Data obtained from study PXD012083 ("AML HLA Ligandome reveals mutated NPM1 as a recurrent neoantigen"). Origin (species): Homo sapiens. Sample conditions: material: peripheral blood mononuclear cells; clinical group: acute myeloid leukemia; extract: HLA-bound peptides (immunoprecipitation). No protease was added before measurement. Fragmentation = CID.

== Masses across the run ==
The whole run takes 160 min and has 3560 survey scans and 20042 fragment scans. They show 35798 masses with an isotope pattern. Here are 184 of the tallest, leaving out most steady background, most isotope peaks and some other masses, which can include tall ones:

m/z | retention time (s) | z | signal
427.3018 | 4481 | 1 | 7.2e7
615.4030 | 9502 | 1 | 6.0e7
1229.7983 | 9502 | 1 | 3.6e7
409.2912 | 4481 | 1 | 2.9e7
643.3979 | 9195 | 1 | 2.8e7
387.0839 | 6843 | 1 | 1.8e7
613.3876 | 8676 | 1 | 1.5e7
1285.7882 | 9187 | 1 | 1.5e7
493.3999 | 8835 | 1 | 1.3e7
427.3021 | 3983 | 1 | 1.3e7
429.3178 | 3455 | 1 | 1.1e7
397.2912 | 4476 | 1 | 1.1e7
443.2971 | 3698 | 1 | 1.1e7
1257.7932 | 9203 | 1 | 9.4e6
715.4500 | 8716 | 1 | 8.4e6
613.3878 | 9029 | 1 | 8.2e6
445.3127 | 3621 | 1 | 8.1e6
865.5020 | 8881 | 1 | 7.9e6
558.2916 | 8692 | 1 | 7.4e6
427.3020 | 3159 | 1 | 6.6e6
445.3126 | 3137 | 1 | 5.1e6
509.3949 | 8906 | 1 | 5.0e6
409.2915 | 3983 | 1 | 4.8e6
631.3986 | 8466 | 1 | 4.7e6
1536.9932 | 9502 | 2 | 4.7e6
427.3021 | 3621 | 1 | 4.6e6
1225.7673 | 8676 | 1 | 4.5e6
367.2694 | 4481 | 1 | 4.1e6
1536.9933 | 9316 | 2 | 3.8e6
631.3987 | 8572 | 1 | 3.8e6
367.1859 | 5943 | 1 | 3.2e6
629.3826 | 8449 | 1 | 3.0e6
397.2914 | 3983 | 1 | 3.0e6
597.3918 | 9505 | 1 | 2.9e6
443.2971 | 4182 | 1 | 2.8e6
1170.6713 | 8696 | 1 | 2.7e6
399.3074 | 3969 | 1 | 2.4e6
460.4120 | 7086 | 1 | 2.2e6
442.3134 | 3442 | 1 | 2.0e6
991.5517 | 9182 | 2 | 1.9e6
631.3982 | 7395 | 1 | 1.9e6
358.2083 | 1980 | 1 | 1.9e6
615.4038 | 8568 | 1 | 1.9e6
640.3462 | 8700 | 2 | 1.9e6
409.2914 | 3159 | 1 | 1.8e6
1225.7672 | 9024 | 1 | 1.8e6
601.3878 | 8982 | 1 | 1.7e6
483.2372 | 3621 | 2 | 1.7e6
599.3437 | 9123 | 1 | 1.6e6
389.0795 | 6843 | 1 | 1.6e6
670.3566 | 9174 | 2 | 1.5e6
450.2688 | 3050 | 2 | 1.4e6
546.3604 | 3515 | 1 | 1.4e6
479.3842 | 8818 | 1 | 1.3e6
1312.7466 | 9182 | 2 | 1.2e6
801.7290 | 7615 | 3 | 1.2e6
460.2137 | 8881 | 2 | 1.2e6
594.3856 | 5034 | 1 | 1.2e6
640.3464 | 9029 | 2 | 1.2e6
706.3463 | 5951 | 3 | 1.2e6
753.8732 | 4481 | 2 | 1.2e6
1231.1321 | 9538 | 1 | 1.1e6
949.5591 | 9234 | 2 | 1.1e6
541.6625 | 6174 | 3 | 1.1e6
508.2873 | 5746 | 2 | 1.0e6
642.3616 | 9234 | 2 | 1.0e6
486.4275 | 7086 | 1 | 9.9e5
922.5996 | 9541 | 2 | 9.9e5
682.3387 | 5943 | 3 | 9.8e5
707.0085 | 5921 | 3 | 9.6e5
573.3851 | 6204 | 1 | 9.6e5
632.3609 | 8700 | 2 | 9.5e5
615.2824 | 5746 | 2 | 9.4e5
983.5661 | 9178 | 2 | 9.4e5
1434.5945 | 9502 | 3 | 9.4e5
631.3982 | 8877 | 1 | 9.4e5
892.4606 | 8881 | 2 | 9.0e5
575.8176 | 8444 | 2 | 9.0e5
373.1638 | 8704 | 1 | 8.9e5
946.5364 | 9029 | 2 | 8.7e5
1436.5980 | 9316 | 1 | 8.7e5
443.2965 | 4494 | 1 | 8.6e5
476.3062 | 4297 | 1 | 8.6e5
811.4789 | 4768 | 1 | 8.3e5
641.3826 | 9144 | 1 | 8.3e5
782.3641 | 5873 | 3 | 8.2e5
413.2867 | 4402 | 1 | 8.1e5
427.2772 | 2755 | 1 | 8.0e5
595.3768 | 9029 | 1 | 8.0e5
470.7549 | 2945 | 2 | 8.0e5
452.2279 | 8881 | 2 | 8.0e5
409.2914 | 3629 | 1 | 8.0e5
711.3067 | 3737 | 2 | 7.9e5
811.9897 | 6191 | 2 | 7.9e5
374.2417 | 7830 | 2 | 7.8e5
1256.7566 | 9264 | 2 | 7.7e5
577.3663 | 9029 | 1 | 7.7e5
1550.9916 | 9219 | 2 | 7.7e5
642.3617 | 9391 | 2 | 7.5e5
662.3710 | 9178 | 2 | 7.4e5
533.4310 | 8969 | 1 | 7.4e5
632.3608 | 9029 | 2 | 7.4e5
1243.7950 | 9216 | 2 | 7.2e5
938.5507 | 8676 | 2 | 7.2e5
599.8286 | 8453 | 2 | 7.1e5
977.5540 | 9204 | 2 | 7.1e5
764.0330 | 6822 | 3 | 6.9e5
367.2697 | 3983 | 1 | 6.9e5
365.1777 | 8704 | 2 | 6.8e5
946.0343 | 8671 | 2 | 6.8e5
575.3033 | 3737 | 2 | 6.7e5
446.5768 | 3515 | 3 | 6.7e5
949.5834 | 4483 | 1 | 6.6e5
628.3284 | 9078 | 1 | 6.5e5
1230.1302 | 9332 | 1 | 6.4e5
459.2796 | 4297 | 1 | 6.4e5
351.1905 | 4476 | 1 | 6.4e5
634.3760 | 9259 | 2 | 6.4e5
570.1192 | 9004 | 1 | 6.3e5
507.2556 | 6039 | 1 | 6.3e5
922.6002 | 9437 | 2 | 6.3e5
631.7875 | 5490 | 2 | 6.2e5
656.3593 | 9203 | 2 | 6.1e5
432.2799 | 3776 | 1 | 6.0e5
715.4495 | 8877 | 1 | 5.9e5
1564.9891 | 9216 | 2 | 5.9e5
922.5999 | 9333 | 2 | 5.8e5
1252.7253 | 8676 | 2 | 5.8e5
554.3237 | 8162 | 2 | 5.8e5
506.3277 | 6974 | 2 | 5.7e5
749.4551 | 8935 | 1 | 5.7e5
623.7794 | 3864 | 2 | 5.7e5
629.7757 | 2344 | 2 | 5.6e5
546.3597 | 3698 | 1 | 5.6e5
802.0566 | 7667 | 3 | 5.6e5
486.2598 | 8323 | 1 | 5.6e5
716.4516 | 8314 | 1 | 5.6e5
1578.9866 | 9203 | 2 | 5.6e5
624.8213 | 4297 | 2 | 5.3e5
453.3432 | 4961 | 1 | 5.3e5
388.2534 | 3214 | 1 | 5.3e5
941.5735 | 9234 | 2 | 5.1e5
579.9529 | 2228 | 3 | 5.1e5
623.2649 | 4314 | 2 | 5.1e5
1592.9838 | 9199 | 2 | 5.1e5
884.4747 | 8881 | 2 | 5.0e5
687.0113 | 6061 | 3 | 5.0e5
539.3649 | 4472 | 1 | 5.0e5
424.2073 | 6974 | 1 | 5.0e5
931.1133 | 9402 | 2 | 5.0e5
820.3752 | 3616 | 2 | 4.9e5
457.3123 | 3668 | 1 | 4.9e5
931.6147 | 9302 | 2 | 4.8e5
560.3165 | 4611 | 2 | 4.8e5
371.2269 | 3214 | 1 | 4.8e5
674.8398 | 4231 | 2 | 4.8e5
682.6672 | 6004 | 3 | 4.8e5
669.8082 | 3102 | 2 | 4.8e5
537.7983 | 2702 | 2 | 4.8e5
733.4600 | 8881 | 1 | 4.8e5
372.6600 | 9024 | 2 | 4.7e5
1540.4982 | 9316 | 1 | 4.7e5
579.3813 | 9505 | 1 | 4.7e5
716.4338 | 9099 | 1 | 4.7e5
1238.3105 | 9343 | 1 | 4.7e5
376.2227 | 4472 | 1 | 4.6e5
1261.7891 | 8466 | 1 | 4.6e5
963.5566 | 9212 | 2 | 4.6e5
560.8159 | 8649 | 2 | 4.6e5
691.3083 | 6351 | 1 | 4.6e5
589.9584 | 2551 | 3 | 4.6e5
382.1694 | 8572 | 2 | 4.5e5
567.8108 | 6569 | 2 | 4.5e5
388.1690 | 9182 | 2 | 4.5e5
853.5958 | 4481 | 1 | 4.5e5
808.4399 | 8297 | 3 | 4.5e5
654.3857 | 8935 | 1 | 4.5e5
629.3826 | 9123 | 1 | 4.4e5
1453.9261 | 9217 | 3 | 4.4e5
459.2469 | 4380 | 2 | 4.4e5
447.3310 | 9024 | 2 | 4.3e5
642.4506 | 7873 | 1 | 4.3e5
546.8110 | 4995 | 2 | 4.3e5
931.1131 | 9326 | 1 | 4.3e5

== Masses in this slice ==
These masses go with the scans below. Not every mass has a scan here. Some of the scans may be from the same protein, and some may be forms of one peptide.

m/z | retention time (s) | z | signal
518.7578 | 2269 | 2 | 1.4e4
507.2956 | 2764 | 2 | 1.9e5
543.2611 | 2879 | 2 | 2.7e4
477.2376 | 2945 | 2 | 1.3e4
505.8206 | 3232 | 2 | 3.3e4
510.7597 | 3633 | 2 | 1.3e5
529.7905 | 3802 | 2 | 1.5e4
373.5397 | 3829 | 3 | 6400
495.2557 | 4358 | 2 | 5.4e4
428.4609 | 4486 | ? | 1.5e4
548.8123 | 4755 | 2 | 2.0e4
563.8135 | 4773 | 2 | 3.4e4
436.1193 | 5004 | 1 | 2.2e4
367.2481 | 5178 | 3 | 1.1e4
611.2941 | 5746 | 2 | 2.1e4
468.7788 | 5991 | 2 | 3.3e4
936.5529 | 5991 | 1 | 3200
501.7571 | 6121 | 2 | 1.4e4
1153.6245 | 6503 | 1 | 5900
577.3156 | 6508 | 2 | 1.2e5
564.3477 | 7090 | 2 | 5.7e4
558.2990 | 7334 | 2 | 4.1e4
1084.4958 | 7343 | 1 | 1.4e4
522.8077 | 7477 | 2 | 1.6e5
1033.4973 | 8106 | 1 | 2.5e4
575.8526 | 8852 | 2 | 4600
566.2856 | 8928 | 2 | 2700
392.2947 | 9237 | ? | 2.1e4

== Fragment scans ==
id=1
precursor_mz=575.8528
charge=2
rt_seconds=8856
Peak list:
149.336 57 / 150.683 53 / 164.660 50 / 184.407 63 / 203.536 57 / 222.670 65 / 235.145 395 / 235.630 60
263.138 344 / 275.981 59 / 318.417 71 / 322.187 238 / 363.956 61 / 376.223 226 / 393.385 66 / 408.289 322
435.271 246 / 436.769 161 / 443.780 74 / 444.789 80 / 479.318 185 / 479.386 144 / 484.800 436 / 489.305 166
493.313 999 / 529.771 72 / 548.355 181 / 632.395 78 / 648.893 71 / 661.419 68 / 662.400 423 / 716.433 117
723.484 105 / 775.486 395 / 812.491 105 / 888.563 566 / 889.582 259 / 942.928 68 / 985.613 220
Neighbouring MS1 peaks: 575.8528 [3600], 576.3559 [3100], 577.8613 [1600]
Ions assigned: 235.145 (a2), 263.138 (b2), 322.187 (y2), 376.223 (b3), 435.271 (y3), 444.789 (y7++), 484.800 (b8-NH3++), 489.305 (b4), 493.313 (b8++), 548.355 (y4), 662.400 (y5), 716.433 (b6), 775.486 (y6), 812.491 (b7-NH3), 888.563 (y7), 985.613 (b8)
Peptide: YVILNILRF
Confidence: very strong, 99%
Competing matches: none
Protein: Ribosome quality control complex subunit NEMF (NEMF, O60524)

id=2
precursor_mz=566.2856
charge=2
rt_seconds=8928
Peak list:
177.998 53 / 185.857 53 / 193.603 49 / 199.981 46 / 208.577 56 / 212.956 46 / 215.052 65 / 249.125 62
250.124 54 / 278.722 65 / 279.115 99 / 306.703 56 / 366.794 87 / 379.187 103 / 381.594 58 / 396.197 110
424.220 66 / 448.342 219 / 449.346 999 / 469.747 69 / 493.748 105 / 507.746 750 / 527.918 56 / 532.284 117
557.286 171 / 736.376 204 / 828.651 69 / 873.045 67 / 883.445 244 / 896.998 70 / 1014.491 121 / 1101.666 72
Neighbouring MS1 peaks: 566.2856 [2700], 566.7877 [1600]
Ions assigned: 249.125 (y2), 396.197 (y3), 507.746 (b8++), 532.284 (b4), 557.286 (precursor-H2O++), 736.376 (b6), 883.445 (b7), 1014.491 (b8)
Peptide: DRFLGFFMV
Confidence: very strong, 98%
Competing matches: none
Protein: Pre-mRNA-processing-splicing factor 8 (PRPF8, Q6P2Q9)

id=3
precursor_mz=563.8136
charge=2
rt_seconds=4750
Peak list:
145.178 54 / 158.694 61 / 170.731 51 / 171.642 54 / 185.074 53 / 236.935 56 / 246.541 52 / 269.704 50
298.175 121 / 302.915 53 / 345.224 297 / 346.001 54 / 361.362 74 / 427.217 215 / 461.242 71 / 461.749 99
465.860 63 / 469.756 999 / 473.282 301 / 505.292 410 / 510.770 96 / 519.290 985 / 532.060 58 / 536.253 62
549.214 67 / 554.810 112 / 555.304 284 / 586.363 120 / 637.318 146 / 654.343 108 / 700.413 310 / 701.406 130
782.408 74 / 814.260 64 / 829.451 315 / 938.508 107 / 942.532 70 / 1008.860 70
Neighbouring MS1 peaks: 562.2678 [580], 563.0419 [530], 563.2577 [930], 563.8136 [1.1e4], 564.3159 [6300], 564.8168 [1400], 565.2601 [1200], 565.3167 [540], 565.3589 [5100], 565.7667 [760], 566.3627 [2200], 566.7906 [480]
Ions assigned: 298.175 (b3), 345.224 (y3), 427.217 (b4), 461.242 (b8-NH3++), 469.756 (b8++), 473.282 (y4), 510.770 (b9-NH3++), 519.290 (b9++), 554.810 (precursor-H2O++), 555.304 (precursor-NH3++), 586.363 (y5), 637.318 (b6-NH3), 654.343 (b6), 700.413 (y6), 782.408 (b7), 829.451 (y7), 938.508 (b8), 942.532 (y8)
Peptide: SPIENIQRVA
Confidence: very strong, 99%
Competing matches: none
Protein: Catenin beta-1 (CTNNB1, P35222)

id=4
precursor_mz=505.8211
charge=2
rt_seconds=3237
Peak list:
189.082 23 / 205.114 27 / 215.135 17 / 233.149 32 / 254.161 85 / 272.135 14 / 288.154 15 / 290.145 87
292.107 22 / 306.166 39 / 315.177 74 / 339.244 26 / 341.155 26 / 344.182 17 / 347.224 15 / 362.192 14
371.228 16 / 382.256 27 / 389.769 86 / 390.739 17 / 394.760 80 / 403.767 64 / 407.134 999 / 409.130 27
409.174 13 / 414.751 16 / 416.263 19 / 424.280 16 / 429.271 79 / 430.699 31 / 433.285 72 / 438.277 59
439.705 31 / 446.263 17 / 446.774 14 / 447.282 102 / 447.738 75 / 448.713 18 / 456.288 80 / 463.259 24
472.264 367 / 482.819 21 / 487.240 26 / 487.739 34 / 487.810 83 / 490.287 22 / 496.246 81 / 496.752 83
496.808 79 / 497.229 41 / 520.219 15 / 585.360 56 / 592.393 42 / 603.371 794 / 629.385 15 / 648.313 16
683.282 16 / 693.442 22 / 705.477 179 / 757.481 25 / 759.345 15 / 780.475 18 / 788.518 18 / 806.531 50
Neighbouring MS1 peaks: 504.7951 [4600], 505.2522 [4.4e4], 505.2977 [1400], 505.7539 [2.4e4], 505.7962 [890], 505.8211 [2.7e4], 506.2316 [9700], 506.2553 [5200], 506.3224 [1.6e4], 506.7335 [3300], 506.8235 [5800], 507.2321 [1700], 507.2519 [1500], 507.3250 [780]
Ions assigned: 254.161 (b2), 288.154 (y3-H2O), 306.166 (y3), 382.256 (b3), 394.760 (b7-H2O++), 403.767 (b7++), 438.277 (b8-H2O++), 447.282 (b8++), 592.393 (b5), 629.385 (y6), 705.477 (b6), 757.481 (y7), 788.518 (b7-H2O), 806.531 (b7)
Peptide: RPKPIITSV
Confidence: very strong, 99%
Competing matches: none
Protein: Chromosome transmission fidelity protein 8 homolog (CHTF8, P0CG13)

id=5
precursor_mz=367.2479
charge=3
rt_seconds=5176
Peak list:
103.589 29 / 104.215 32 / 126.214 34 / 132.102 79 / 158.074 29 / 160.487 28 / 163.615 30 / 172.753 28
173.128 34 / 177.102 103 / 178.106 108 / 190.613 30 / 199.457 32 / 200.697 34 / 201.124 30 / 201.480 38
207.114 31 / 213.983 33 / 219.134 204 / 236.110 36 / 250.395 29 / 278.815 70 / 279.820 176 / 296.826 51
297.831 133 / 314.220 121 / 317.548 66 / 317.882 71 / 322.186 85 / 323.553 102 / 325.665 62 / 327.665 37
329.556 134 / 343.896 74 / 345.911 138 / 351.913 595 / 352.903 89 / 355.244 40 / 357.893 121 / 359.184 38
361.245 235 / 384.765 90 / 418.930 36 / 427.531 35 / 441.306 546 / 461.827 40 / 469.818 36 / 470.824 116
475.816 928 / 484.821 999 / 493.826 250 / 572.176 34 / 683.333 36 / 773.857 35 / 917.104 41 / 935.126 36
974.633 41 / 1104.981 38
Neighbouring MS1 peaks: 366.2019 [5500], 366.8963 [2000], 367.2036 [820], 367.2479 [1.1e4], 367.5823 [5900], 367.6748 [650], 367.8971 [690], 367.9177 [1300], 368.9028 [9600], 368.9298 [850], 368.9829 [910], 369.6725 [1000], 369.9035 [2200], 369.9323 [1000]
Ions assigned: 132.102 (y1), 201.124 (y2-H2O), 219.134 (y2), 361.245 (precursor-H2O+++), 384.765 (b6++), 441.306 (b7++), 475.816 (b8-H2O++), 484.821 (b8++)
Peptide: TRKIRLLSL
Confidence: moderate, 75%
Competing matches: none

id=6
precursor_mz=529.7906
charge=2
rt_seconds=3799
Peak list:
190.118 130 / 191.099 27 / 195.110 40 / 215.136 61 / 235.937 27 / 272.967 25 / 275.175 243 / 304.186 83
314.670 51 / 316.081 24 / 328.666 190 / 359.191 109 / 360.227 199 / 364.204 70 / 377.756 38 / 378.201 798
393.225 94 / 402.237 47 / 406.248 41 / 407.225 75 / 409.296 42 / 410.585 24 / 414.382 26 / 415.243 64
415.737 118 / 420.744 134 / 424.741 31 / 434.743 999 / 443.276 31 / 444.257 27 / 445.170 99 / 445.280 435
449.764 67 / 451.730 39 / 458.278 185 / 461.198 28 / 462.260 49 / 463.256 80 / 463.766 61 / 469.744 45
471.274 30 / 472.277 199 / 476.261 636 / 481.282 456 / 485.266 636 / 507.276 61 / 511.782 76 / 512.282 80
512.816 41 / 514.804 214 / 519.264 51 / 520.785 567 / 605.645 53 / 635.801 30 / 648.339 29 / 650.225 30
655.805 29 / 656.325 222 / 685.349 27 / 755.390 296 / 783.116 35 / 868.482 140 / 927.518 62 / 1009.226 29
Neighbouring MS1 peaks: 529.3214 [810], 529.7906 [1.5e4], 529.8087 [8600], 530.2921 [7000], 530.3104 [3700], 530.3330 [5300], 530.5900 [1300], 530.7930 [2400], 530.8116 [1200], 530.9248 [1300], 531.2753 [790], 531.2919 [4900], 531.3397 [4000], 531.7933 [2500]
Ions assigned: 191.099 (y2), 304.186 (y3), 328.666 (b5++), 378.201 (b6++), 434.743 (b7++), 463.766 (y8-H2O++), 476.261 (b8-H2O++), 485.266 (b8++), 519.264 (b4), 520.785 (precursor-H2O++), 656.325 (b5), 755.390 (b6), 868.482 (b7), 927.518 (y8-NH3)
Peptide: NRFTHVLTA
Confidence: very strong, 98%
Competing matches: none
Protein: FAD synthase (FLAD1, Q8NFF5)

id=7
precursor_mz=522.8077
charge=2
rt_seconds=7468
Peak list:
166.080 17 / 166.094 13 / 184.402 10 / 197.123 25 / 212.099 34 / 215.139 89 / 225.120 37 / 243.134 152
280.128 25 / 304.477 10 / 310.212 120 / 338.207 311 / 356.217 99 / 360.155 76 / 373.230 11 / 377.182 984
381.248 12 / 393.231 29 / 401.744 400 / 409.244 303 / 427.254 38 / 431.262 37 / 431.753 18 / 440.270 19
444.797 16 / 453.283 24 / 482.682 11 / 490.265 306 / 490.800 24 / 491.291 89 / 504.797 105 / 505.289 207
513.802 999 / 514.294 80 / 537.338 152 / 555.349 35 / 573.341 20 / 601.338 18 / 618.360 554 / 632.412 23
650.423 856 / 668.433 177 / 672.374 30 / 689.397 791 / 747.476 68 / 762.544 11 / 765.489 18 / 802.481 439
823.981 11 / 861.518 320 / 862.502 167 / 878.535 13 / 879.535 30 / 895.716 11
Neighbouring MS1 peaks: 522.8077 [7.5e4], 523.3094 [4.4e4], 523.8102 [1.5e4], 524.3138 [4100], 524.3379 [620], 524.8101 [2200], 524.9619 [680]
Ions assigned: 215.139 (a2), 225.120 (b2-H2O), 243.134 (b2), 280.128 (y2), 338.207 (b3-H2O), 356.217 (b3), 360.155 (y3-NH3), 377.182 (y3), 393.231 (y7-NH3++), 401.744 (y7++), 409.244 (b4-H2O), 427.254 (b4), 431.262 (b8-H2O++), 431.753 (b8-NH3++), 440.270 (b8++), 453.283 (int KIPN), 490.265 (y4), 513.802 (precursor-H2O++), 514.294 (precursor-NH3++), 537.338 (b5-H2O), 555.349 (b5), 601.338 (y5-NH3), 618.360 (y5), 650.423 (b6-H2O), 668.433 (b6), 672.374 (y6-NH3), 689.397 (y6), 747.476 (b7-H2O), 765.489 (b7), 802.481 (y7), 861.518 (b8-H2O), 862.502 (b8-NH3), 879.535 (b8)
Peptide: ELIAKIPNF
Confidence: very strong, 99%
Competing matches: none
Protein: Protein SET (SET, Q01105) (or a close relative)

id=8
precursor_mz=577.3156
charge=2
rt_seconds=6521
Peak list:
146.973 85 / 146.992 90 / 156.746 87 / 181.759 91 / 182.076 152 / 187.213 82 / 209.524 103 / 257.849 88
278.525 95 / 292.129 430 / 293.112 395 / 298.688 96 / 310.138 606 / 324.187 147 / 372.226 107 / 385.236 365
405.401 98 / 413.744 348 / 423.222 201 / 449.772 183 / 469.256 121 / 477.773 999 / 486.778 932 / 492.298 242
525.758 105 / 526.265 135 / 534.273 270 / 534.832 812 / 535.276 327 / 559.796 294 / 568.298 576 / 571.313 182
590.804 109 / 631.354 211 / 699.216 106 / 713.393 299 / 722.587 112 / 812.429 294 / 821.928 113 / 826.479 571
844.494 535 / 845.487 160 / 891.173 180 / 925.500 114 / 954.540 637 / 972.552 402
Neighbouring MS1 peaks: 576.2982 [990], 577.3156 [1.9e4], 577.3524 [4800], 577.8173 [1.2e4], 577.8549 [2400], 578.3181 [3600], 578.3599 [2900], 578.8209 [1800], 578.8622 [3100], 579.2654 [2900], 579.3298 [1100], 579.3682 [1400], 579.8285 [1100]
Ions assigned: 292.129 (y2-H2O), 293.112 (y2-NH3), 310.138 (y2), 324.187 (b3-H2O), 413.744 (b7-H2O++), 423.222 (y3), 477.773 (b8-H2O++), 486.778 (b8++), 713.393 (b6-H2O), 812.429 (y6), 826.479 (b7-H2O), 844.494 (b7), 954.540 (b8-H2O), 972.552 (b8)
Peptide: EVIKNFIQY
Confidence: very strong, 99%
Competing matches: none
Protein: Eukaryotic translation initiation factor 3 subunit L (EIF3L, Q9Y262)

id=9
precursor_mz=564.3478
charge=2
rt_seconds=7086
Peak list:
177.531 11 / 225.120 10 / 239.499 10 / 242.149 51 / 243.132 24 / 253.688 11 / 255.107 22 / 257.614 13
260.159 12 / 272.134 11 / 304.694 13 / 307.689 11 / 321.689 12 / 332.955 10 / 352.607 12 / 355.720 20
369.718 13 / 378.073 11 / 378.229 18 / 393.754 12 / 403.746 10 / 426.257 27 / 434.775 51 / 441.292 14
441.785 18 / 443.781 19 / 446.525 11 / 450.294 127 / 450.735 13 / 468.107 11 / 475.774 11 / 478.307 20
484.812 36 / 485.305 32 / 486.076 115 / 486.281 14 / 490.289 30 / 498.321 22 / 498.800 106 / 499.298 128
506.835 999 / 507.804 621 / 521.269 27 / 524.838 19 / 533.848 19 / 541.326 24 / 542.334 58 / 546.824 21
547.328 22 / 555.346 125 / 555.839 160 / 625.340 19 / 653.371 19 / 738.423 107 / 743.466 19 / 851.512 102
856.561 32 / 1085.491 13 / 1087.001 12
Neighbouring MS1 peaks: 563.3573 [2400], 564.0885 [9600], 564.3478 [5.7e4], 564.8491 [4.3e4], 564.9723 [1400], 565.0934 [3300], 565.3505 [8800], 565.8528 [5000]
Ions assigned: 242.149 (y2-H2O), 243.132 (y2-NH3), 255.107 (b2-NH3), 260.159 (y2), 272.134 (b2), 321.689 (b5++), 369.718 (b6-NH3++), 378.229 (b6++), 426.257 (b7-NH3++), 434.775 (b7++), 490.289 (b8-NH3++), 498.321 (y8-NH3++), 498.800 (b8++), 499.298 (b8++ iso1), 506.835 (y8++), 541.326 (b4), 555.346 (precursor-H2O++), 555.839 (precursor-NH3++), 625.340 (b5-NH3), 738.423 (b6-NH3), 743.466 (y6), 851.512 (b7-NH3), 856.561 (y7)
Peptide: DRLRTLLQL
Confidence: very strong, 99%
Competing matches: none
Protein: DNA-directed RNA polymerase I subunit RPA1 (POLR1A, O95602)

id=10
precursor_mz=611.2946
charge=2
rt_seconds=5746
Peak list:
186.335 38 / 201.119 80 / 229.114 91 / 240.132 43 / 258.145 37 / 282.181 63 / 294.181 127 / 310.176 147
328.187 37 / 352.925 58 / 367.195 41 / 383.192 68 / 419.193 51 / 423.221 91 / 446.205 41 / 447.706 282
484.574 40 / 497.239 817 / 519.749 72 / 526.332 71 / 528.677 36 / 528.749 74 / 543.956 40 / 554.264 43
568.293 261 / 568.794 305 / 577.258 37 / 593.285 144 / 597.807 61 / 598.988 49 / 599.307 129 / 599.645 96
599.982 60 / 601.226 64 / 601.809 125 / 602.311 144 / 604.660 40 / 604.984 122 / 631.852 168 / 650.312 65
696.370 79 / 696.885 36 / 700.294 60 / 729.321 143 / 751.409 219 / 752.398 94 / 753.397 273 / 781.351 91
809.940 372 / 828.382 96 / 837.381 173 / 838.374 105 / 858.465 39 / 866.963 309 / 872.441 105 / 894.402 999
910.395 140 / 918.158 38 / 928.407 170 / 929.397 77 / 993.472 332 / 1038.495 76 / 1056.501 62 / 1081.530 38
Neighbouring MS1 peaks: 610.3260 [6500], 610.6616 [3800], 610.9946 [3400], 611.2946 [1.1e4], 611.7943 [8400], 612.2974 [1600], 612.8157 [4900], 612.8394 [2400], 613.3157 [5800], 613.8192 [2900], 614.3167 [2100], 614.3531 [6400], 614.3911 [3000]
Ions assigned: 240.132 (int EK-H2O), 258.145 (int EK), 294.181 (y2), 310.176 (b3-H2O), 328.187 (b3), 367.195 (b4-H2O), 383.192 (int VGPE), 419.193 (y7++), 423.221 (y3), 446.205 (int GMEK), 447.706 (y8++), 497.239 (y9++), 519.749 (b10-H2O++), 528.749 (b10++), 554.264 (y4), 650.312 (b7-H2O), 781.351 (b8-H2O), 837.381 (y7), 894.402 (y8), 910.395 (b9-H2O), 928.407 (b9), 993.472 (y9), 1038.495 (b10-H2O), 1056.501 (b10)
Peptide: EVVGPEGMEKF
Confidence: very strong, 99%
Competing matches: none
Protein: DCN1-like protein 5 (DCUN1D5, Q9BTE7)

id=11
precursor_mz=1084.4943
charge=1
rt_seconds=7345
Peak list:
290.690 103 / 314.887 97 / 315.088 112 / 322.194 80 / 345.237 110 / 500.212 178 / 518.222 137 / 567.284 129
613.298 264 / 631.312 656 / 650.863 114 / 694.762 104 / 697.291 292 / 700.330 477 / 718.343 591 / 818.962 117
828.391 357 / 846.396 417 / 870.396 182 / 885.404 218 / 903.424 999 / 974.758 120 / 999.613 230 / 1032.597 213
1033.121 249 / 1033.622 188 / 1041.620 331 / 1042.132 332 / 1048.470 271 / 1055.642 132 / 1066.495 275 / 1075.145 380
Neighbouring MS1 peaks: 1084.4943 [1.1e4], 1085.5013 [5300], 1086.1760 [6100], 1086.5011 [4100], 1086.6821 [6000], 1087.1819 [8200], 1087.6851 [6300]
Ions assigned: 500.212 (b5-H2O), 518.222 (b5), 567.284 (y5), 613.298 (b6-H2O), 631.312 (b6), 700.330 (b7-H2O), 718.343 (b7), 828.391 (b8-H2O), 846.396 (b8), 870.396 (y8), 885.404 (b9-H2O), 903.424 (b9), 1066.495 (precursor-H2O)
Peptide: DVMTALSQGY
Confidence: very strong, 99%
Competing matches: none
Protein: Tyrosine-protein kinase Lyn (LYN, P07948)

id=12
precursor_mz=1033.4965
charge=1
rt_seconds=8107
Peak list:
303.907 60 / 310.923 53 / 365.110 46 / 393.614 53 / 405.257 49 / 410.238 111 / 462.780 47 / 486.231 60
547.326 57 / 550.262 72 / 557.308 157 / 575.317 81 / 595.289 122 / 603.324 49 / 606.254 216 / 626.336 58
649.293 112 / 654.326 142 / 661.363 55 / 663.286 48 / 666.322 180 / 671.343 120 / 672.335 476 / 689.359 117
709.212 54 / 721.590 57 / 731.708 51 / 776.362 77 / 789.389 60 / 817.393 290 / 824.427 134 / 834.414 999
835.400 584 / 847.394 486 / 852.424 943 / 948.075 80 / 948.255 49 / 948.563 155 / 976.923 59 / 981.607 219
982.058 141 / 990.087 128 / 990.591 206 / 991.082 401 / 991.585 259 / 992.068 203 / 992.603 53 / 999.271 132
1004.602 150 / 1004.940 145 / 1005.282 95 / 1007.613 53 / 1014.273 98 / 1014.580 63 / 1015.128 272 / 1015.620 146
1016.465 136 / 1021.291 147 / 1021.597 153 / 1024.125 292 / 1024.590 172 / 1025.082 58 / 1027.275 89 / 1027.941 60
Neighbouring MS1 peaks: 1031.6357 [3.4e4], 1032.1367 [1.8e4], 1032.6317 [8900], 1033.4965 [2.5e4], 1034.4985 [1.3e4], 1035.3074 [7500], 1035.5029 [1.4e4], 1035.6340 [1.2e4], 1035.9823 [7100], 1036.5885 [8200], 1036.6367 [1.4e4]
Ions assigned: 410.238 (b5-H2O), 547.326 (a6), 557.308 (b6-H2O), 575.317 (b6), 606.254 (y4), 661.363 (a7), 671.343 (b7-H2O), 672.335 (b7-NH3), 689.359 (b7), 776.362 (y6), 824.427 (a8), 834.414 (b8-H2O), 835.400 (b8-NH3), 847.394 (y7), 852.424 (b8), 1016.465 (precursor-NH3)
Peptide: SVAGIFNYY
Confidence: very strong, 99%
Competing matches: none
Protein: Arachidonate 5-lipoxygenase-activating protein (ALOX5AP, P20292)

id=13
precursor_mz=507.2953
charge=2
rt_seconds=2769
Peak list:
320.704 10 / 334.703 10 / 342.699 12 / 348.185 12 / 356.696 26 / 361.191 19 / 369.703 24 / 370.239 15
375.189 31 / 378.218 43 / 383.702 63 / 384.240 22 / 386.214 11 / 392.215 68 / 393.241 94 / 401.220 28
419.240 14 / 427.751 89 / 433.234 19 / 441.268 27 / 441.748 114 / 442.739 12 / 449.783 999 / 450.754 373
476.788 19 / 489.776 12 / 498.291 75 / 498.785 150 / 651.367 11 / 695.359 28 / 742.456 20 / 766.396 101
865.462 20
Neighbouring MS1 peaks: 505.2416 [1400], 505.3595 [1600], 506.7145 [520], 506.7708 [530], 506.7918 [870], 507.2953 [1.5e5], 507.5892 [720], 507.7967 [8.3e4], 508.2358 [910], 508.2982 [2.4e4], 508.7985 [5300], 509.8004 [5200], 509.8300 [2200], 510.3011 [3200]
Ions assigned: 348.185 (b6-NH3++), 356.696 (b6++), 383.702 (b7-NH3++), 392.215 (b7++), 433.234 (b8-NH3++), 441.268 (y8-NH3++), 441.748 (b8++), 449.783 (y8++), 498.291 (precursor-H2O++), 498.785 (precursor-NH3++), 695.359 (b6-NH3), 742.456 (y7), 766.396 (b7-NH3), 865.462 (b8-NH3)
Peptide: DRRVGQAVL
Confidence: very strong, 99%
Competing matches: none
Protein: Tubulin polyglutamylase complex subunit 1 (TPGS1, Q6ZTW0)

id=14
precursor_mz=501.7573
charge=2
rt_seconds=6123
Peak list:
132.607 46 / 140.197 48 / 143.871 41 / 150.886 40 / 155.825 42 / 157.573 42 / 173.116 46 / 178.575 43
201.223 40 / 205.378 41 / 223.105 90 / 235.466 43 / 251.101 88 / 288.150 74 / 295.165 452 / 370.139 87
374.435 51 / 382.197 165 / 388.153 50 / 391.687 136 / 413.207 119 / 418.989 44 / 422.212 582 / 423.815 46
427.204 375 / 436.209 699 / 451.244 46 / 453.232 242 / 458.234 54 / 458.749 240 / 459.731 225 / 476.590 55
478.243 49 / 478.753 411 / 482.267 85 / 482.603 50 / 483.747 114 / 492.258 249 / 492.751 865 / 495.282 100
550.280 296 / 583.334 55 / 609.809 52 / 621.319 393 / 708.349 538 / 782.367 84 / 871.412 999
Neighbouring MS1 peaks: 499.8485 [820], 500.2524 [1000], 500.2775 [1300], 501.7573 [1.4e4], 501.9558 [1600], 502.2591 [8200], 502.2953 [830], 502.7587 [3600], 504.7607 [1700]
Ions assigned: 251.101 (int SY), 288.150 (b2), 295.165 (y2), 382.197 (y3), 427.204 (b7-H2O++), 436.209 (b7++), 453.232 (y4), 492.751 (precursor-H2O++), 550.280 (b4), 621.319 (b5), 708.349 (b6), 871.412 (b7)
Peptide: MRYVASYL
Confidence: very strong, 99%
Competing matches: none
Protein: Large ribosomal subunit protein P2 (RPLP2, P05387)

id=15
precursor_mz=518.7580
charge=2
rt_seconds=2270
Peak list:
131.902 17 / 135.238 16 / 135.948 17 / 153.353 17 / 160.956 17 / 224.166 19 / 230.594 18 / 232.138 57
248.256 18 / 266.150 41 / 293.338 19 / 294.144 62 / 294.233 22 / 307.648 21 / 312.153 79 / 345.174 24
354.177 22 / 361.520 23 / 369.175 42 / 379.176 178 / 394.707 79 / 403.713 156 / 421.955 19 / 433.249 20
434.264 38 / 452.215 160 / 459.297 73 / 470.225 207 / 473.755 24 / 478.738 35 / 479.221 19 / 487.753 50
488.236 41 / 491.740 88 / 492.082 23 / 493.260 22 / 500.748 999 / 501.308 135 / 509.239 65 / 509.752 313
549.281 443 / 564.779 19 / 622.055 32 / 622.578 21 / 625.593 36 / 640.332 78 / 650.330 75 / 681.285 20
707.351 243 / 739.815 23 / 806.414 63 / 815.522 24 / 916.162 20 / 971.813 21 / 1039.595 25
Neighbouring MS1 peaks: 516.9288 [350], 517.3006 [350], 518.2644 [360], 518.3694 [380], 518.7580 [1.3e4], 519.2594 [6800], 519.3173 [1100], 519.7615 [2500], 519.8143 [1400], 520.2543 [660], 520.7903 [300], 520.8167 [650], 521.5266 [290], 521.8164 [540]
Ions assigned: 232.138 (y2), 312.153 (b3-H2O), 345.174 (y7-H2O++), 354.177 (y7++), 369.175 (b4-H2O), 379.176 (y3), 394.707 (y8-H2O++), 403.713 (y8++), 470.225 (b5-H2O), 488.236 (b5), 509.752 (precursor-H2O++), 549.281 (y5), 640.332 (b7-H2O), 650.330 (y6), 707.351 (y7), 806.414 (y8)
Peptide: ETVGTGIM[Oxidation]GR
Confidence: very strong, 99%
Competing matches: none
Protein: Type II inositol 1,4,5-trisphosphate 5-phosphatase (INPP5B, P32019)

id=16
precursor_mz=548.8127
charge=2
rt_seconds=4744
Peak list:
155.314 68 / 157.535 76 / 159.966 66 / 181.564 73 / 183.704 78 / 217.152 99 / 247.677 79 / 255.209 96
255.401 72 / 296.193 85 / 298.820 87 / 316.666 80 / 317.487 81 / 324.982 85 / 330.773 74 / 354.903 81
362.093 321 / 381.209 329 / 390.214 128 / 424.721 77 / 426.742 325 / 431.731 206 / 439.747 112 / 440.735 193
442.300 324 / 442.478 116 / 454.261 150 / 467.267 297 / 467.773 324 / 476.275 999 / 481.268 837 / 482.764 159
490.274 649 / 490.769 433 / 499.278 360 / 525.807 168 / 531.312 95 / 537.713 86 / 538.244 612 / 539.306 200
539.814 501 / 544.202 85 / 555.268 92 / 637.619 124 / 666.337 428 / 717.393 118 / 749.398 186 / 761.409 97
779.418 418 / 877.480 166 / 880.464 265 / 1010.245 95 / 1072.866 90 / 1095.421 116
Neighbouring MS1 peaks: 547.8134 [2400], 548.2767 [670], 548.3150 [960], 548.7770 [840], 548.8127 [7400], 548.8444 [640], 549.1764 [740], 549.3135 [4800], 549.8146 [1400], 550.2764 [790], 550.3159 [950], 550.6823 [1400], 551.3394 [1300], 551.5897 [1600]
Ions assigned: 217.152 (y2), 381.209 (b6-H2O++), 390.214 (b6++), 431.731 (b7-H2O++), 440.735 (b7++), 442.300 (int KLTV), 481.268 (b8-H2O++), 490.274 (b8++), 538.244 (b4), 539.814 (precursor-H2O++), 666.337 (b5), 761.409 (b6-H2O), 779.418 (b6), 880.464 (b7)
Peptide: SRYMKLTVV
Confidence: very strong, 98%
Competing matches: none
Protein: Protein transport protein Sec24C (SEC24C, P53992)

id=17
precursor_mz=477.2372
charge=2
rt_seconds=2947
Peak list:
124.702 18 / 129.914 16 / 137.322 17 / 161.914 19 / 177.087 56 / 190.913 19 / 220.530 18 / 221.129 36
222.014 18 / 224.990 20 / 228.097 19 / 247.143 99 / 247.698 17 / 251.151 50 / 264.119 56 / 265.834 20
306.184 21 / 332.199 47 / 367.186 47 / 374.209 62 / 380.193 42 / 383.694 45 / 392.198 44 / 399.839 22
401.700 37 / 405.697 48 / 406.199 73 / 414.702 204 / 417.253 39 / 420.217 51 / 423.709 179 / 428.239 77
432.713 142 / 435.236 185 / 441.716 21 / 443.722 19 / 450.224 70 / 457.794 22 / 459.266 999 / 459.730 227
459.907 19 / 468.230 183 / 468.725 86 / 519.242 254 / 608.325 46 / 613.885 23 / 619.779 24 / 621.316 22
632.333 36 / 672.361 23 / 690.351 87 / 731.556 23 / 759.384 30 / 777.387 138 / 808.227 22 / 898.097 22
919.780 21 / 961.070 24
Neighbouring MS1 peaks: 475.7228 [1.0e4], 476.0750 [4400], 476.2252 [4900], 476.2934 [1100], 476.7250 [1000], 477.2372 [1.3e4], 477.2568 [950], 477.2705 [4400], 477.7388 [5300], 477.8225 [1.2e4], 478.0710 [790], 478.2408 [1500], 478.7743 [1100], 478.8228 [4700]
Ions assigned: 177.087 (y2), 264.119 (y3), 380.193 (b8-H2O++), 423.709 (b9-H2O++), 432.713 (b9++), 435.236 (b4), 468.230 (precursor-H2O++), 468.725 (precursor-NH3++), 519.242 (y6), 632.333 (y7), 690.351 (b7), 759.384 (b8-H2O), 777.387 (b8)
Peptide: SPHLPGTSSA
Confidence: very strong, 98%
Competing matches: none
Protein: Polycomb group protein ASXL1 (ASXL1, Q8IXJ9)

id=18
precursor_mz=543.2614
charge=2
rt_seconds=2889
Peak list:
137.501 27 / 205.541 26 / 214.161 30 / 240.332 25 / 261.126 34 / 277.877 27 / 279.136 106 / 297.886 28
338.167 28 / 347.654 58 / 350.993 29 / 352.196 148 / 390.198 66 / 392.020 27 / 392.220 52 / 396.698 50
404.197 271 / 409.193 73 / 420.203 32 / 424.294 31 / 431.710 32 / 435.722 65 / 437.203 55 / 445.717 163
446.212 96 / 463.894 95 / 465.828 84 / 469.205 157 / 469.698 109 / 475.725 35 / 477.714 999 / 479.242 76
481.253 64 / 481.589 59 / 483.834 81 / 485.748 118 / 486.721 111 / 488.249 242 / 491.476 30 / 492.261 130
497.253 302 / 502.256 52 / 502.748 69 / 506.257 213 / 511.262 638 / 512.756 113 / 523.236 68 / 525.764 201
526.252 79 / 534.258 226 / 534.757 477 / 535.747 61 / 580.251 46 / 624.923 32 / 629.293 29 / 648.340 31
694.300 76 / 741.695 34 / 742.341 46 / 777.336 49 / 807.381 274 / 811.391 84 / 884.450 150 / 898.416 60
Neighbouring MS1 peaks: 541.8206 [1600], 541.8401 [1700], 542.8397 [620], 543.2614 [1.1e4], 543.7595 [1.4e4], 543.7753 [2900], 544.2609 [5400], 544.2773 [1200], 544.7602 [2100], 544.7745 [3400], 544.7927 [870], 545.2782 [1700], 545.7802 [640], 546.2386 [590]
Ions assigned: 261.126 (y2-H2O), 279.136 (y2), 347.654 (b6++), 392.220 (y3), 404.197 (b7++), 409.193 (b3), 469.205 (b8-NH3++), 477.714 (b8++), 485.748 (y8++), 488.249 (y4-H2O), 506.257 (y4), 511.262 (precursor-CH4SO++), 523.236 (b4), 534.258 (precursor-H2O++), 580.251 (b5), 694.300 (b6), 807.381 (b7)
Peptide: DRHNGNIM[Oxidation]L
Confidence: very strong, 99%
Competing matches: none
Protein: Phosphatidylinositol 4-kinase alpha (PI4KA, P42356) (or a close relative)

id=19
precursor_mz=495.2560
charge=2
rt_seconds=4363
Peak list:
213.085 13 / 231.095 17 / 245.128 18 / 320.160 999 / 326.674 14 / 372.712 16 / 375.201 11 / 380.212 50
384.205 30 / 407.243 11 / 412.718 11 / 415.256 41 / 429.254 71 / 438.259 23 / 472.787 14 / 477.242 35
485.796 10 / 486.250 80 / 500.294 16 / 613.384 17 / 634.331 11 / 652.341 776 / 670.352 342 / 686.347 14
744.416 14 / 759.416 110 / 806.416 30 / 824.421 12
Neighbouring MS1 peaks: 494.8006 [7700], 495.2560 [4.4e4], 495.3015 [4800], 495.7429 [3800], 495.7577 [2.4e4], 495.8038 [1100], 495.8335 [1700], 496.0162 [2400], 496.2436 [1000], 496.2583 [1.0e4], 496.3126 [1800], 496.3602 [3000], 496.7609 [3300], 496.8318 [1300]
Ions assigned: 213.085 (b2-H2O), 231.095 (b2), 320.160 (y3), 326.674 (b6-H2O++), 375.201 (b7-H2O++), 380.212 (y7++), 384.205 (b7++), 412.718 (b8++), 486.250 (precursor-H2O++), 652.341 (b6-H2O), 670.352 (b6), 759.416 (y7), 806.416 (b8-H2O), 824.421 (b8)
Peptide: ETPRSVPGF
Confidence: very strong, 99%
Competing matches: none
Protein: DNA-directed RNA polymerase I subunit RPA1 (POLR1A, O95602)

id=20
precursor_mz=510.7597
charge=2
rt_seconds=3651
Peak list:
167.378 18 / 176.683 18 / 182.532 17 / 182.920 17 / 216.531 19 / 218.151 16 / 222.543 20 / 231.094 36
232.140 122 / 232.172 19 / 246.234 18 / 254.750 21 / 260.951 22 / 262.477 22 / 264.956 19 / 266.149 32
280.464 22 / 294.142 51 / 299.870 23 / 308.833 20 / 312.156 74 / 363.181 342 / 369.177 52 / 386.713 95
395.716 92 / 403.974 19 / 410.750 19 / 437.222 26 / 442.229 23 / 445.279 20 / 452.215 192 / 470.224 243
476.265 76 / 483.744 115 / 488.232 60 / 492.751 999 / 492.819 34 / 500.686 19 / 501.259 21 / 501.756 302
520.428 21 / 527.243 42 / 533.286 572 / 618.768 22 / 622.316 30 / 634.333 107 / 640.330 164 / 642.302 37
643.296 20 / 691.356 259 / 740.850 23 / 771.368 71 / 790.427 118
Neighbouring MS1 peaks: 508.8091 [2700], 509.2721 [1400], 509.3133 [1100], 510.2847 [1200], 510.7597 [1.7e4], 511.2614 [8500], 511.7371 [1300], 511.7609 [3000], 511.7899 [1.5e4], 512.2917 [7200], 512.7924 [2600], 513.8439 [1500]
Compared with scan 15, the neutral mass is about 16.00 Da lighter. Recurring here: that scan's b5 and y2. Moved by the same mass: scan 15's y3 to 363.181, y5 to 533.286, y6 to 634.333, y7 to 691.356, y8 to 790.427.
Ions assigned: 232.140 (y2), 312.156 (b3-H2O), 363.181 (y3), 369.177 (b4-H2O), 386.713 (y8-H2O++), 395.716 (y8++), 470.224 (b5-H2O), 476.265 (y4), 488.232 (b5), 501.756 (precursor-H2O++), 527.243 (b6-H2O), 533.286 (y5), 634.333 (y6), 640.330 (b7-H2O), 691.356 (y7), 771.368 (b8-H2O), 790.427 (y8)
Peptide: ETVGTGIMGR
Confidence: very strong, 99%
Competing matches: none
Protein: Type II inositol 1,4,5-trisphosphate 5-phosphatase (INPP5B, P32019)

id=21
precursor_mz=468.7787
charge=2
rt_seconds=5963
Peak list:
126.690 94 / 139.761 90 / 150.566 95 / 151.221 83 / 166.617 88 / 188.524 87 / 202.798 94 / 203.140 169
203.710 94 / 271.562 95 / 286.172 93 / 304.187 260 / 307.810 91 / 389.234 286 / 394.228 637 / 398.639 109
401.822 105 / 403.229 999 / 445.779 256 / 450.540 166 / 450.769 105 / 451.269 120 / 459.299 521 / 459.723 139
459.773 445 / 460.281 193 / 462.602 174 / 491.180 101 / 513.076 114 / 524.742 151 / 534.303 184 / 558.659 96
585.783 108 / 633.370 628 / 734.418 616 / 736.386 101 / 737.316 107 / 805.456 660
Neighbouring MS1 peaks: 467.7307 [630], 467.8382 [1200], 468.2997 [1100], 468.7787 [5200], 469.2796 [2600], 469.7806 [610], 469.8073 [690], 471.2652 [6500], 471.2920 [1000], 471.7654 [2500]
Ions assigned: 203.140 (y2), 286.172 (y3-H2O), 304.187 (y3), 394.228 (b7-H2O++), 403.229 (b7++), 459.773 (precursor-H2O++), 534.303 (b4), 633.370 (b5), 734.418 (b6), 805.456 (b7)
Peptide: TRYLVTAL
Confidence: strong, 95%
Competing matches: none
Protein: Chromosome transmission fidelity protein 8 homolog (CHTF8, P0CG13)

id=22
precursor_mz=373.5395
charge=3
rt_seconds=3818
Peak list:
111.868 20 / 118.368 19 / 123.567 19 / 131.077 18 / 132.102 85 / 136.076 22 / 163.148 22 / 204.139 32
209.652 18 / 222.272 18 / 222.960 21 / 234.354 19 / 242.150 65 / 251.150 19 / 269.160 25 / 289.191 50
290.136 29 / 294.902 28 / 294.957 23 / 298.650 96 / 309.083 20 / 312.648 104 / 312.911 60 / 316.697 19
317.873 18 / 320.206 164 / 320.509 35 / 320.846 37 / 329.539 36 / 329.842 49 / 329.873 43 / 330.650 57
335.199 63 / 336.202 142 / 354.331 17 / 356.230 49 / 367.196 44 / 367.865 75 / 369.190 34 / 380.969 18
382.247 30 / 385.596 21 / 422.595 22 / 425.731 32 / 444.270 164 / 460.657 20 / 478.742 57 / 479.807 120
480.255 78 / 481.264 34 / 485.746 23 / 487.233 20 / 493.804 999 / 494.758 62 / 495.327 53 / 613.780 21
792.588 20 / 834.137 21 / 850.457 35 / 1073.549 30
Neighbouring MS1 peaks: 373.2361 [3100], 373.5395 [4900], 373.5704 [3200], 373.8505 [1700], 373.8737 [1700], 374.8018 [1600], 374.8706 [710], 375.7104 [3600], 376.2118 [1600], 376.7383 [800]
Ions assigned: 132.102 (y1), 251.150 (y2-H2O), 269.160 (y2), 312.648 (b5++), 316.697 (y5++), 335.199 (y8+++), 367.865 (precursor-NH3+++), 369.190 (b6++), 382.247 (y3), 425.731 (b7++), 485.746 (b8-NH3++), 487.233 (b4), 495.327 (y4), 850.457 (b7)
Peptide: DRSQHLLHL
Confidence: strong, 90%
Competing matches: none
Protein: mRNA decay activator protein ZFP36L2 (ZFP36L2, P47974)

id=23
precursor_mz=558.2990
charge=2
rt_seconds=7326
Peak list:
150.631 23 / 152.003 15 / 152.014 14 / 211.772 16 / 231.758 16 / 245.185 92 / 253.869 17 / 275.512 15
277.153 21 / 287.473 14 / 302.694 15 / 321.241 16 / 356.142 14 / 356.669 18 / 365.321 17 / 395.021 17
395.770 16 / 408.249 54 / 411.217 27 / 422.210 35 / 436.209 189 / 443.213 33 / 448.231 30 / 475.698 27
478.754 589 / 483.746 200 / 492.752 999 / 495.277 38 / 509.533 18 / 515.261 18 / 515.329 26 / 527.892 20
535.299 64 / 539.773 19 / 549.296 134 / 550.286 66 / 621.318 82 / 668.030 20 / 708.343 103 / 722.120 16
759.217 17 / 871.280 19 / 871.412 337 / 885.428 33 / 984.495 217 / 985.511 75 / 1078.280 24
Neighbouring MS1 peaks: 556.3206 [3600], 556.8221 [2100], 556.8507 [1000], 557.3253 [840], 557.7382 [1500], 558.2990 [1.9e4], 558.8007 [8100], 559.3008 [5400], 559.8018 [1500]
Against scan 14, the neutral mass is about 113.08 Da heavier. The peaks in common include scan 14's b5, b6, b7 and b7++. Moved by the same mass: that scan's y2 to 408.249 (y3 here), y3 to 495.277 (y4 here).
Ions assigned: 245.185 (y2), 277.153 (int YL), 408.249 (y3), 436.209 (b7++), 483.746 (b8-H2O++), 492.752 (b8++), 495.277 (y4), 549.296 (precursor-H2O++), 621.318 (b5), 708.343 (b6), 871.412 (b7), 984.495 (b8)
Peptide: MRYVASYLL
Confidence: very strong, 99%
Competing matches: none
Protein: Large ribosomal subunit protein P2 (RPLP2, P05387)

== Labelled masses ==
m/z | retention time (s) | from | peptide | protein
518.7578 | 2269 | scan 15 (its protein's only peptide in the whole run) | ETVGTGIM[Oxidation]GR | INPP5B (rests on one peptide)
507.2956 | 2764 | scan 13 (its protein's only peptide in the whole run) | DRRVGQAVL | TPGS1 (rests on one peptide)
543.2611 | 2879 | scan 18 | DRHNGNIM[Oxidation]L | PI4KA (or a close relative)
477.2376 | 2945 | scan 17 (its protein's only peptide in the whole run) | SPHLPGTSSA | ASXL1 (rests on one peptide)
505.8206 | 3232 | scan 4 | RPKPIITSV | CHTF8
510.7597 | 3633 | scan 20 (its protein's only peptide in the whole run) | ETVGTGIMGR | INPP5B (rests on one peptide)
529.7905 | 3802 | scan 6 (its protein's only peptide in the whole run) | NRFTHVLTA | FLAD1 (rests on one peptide)
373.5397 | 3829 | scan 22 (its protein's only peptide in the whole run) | DRSQHLLHL | ZFP36L2 (rests on one peptide)
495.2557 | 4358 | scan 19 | ETPRSVPGF | POLR1A
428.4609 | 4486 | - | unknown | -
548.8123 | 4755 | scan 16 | SRYMKLTVV | SEC24C
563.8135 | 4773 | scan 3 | SPIENIQRVA | CTNNB1
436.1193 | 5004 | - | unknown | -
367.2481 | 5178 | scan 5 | TRKIRLLSL (uncertain) | -
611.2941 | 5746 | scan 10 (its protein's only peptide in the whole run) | EVVGPEGMEKF | DCUN1D5 (rests on one peptide)
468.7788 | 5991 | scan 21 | TRYLVTAL | CHTF8
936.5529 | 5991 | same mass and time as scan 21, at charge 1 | TRYLVTAL | CHTF8
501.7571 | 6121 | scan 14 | MRYVASYL | RPLP2
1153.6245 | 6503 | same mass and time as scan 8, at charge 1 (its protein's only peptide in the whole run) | EVIKNFIQY | EIF3L (rests on one peptide)
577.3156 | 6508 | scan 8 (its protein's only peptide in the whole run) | EVIKNFIQY | EIF3L (rests on one peptide)
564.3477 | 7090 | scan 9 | DRLRTLLQL | POLR1A
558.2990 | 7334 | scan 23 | MRYVASYLL | RPLP2
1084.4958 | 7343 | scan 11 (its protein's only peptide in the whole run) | DVMTALSQGY | LYN (rests on one peptide)
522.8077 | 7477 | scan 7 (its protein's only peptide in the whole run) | ELIAKIPNF | SET (or a close relative) (rests on one peptide)
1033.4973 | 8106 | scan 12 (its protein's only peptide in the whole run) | SVAGIFNYY | ALOX5AP (rests on one peptide)
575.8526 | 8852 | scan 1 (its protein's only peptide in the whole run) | YVILNILRF | NEMF (rests on one peptide)
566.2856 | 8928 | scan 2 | DRFLGFFMV | PRPF8
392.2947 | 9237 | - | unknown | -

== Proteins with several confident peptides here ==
- Scans 4 and 21: 2 peptides of Chromosome transmission fidelity protein 8 homolog (CHTF8, P0CG13). These scans cover residues 92-99 and 109-117 of its 121 residues.
- Scans 9 and 19: 2 peptides of DNA-directed RNA polymerase I subunit RPA1 (POLR1A, O95602). These scans cover residues 719-727 and 1190-1198 of its 1720 residues.
- Scans 14 and 23: 2 peptides of Large ribosomal subunit protein P2 (RPLP2, P05387). These scans cover residues 1-9 of its 115 residues.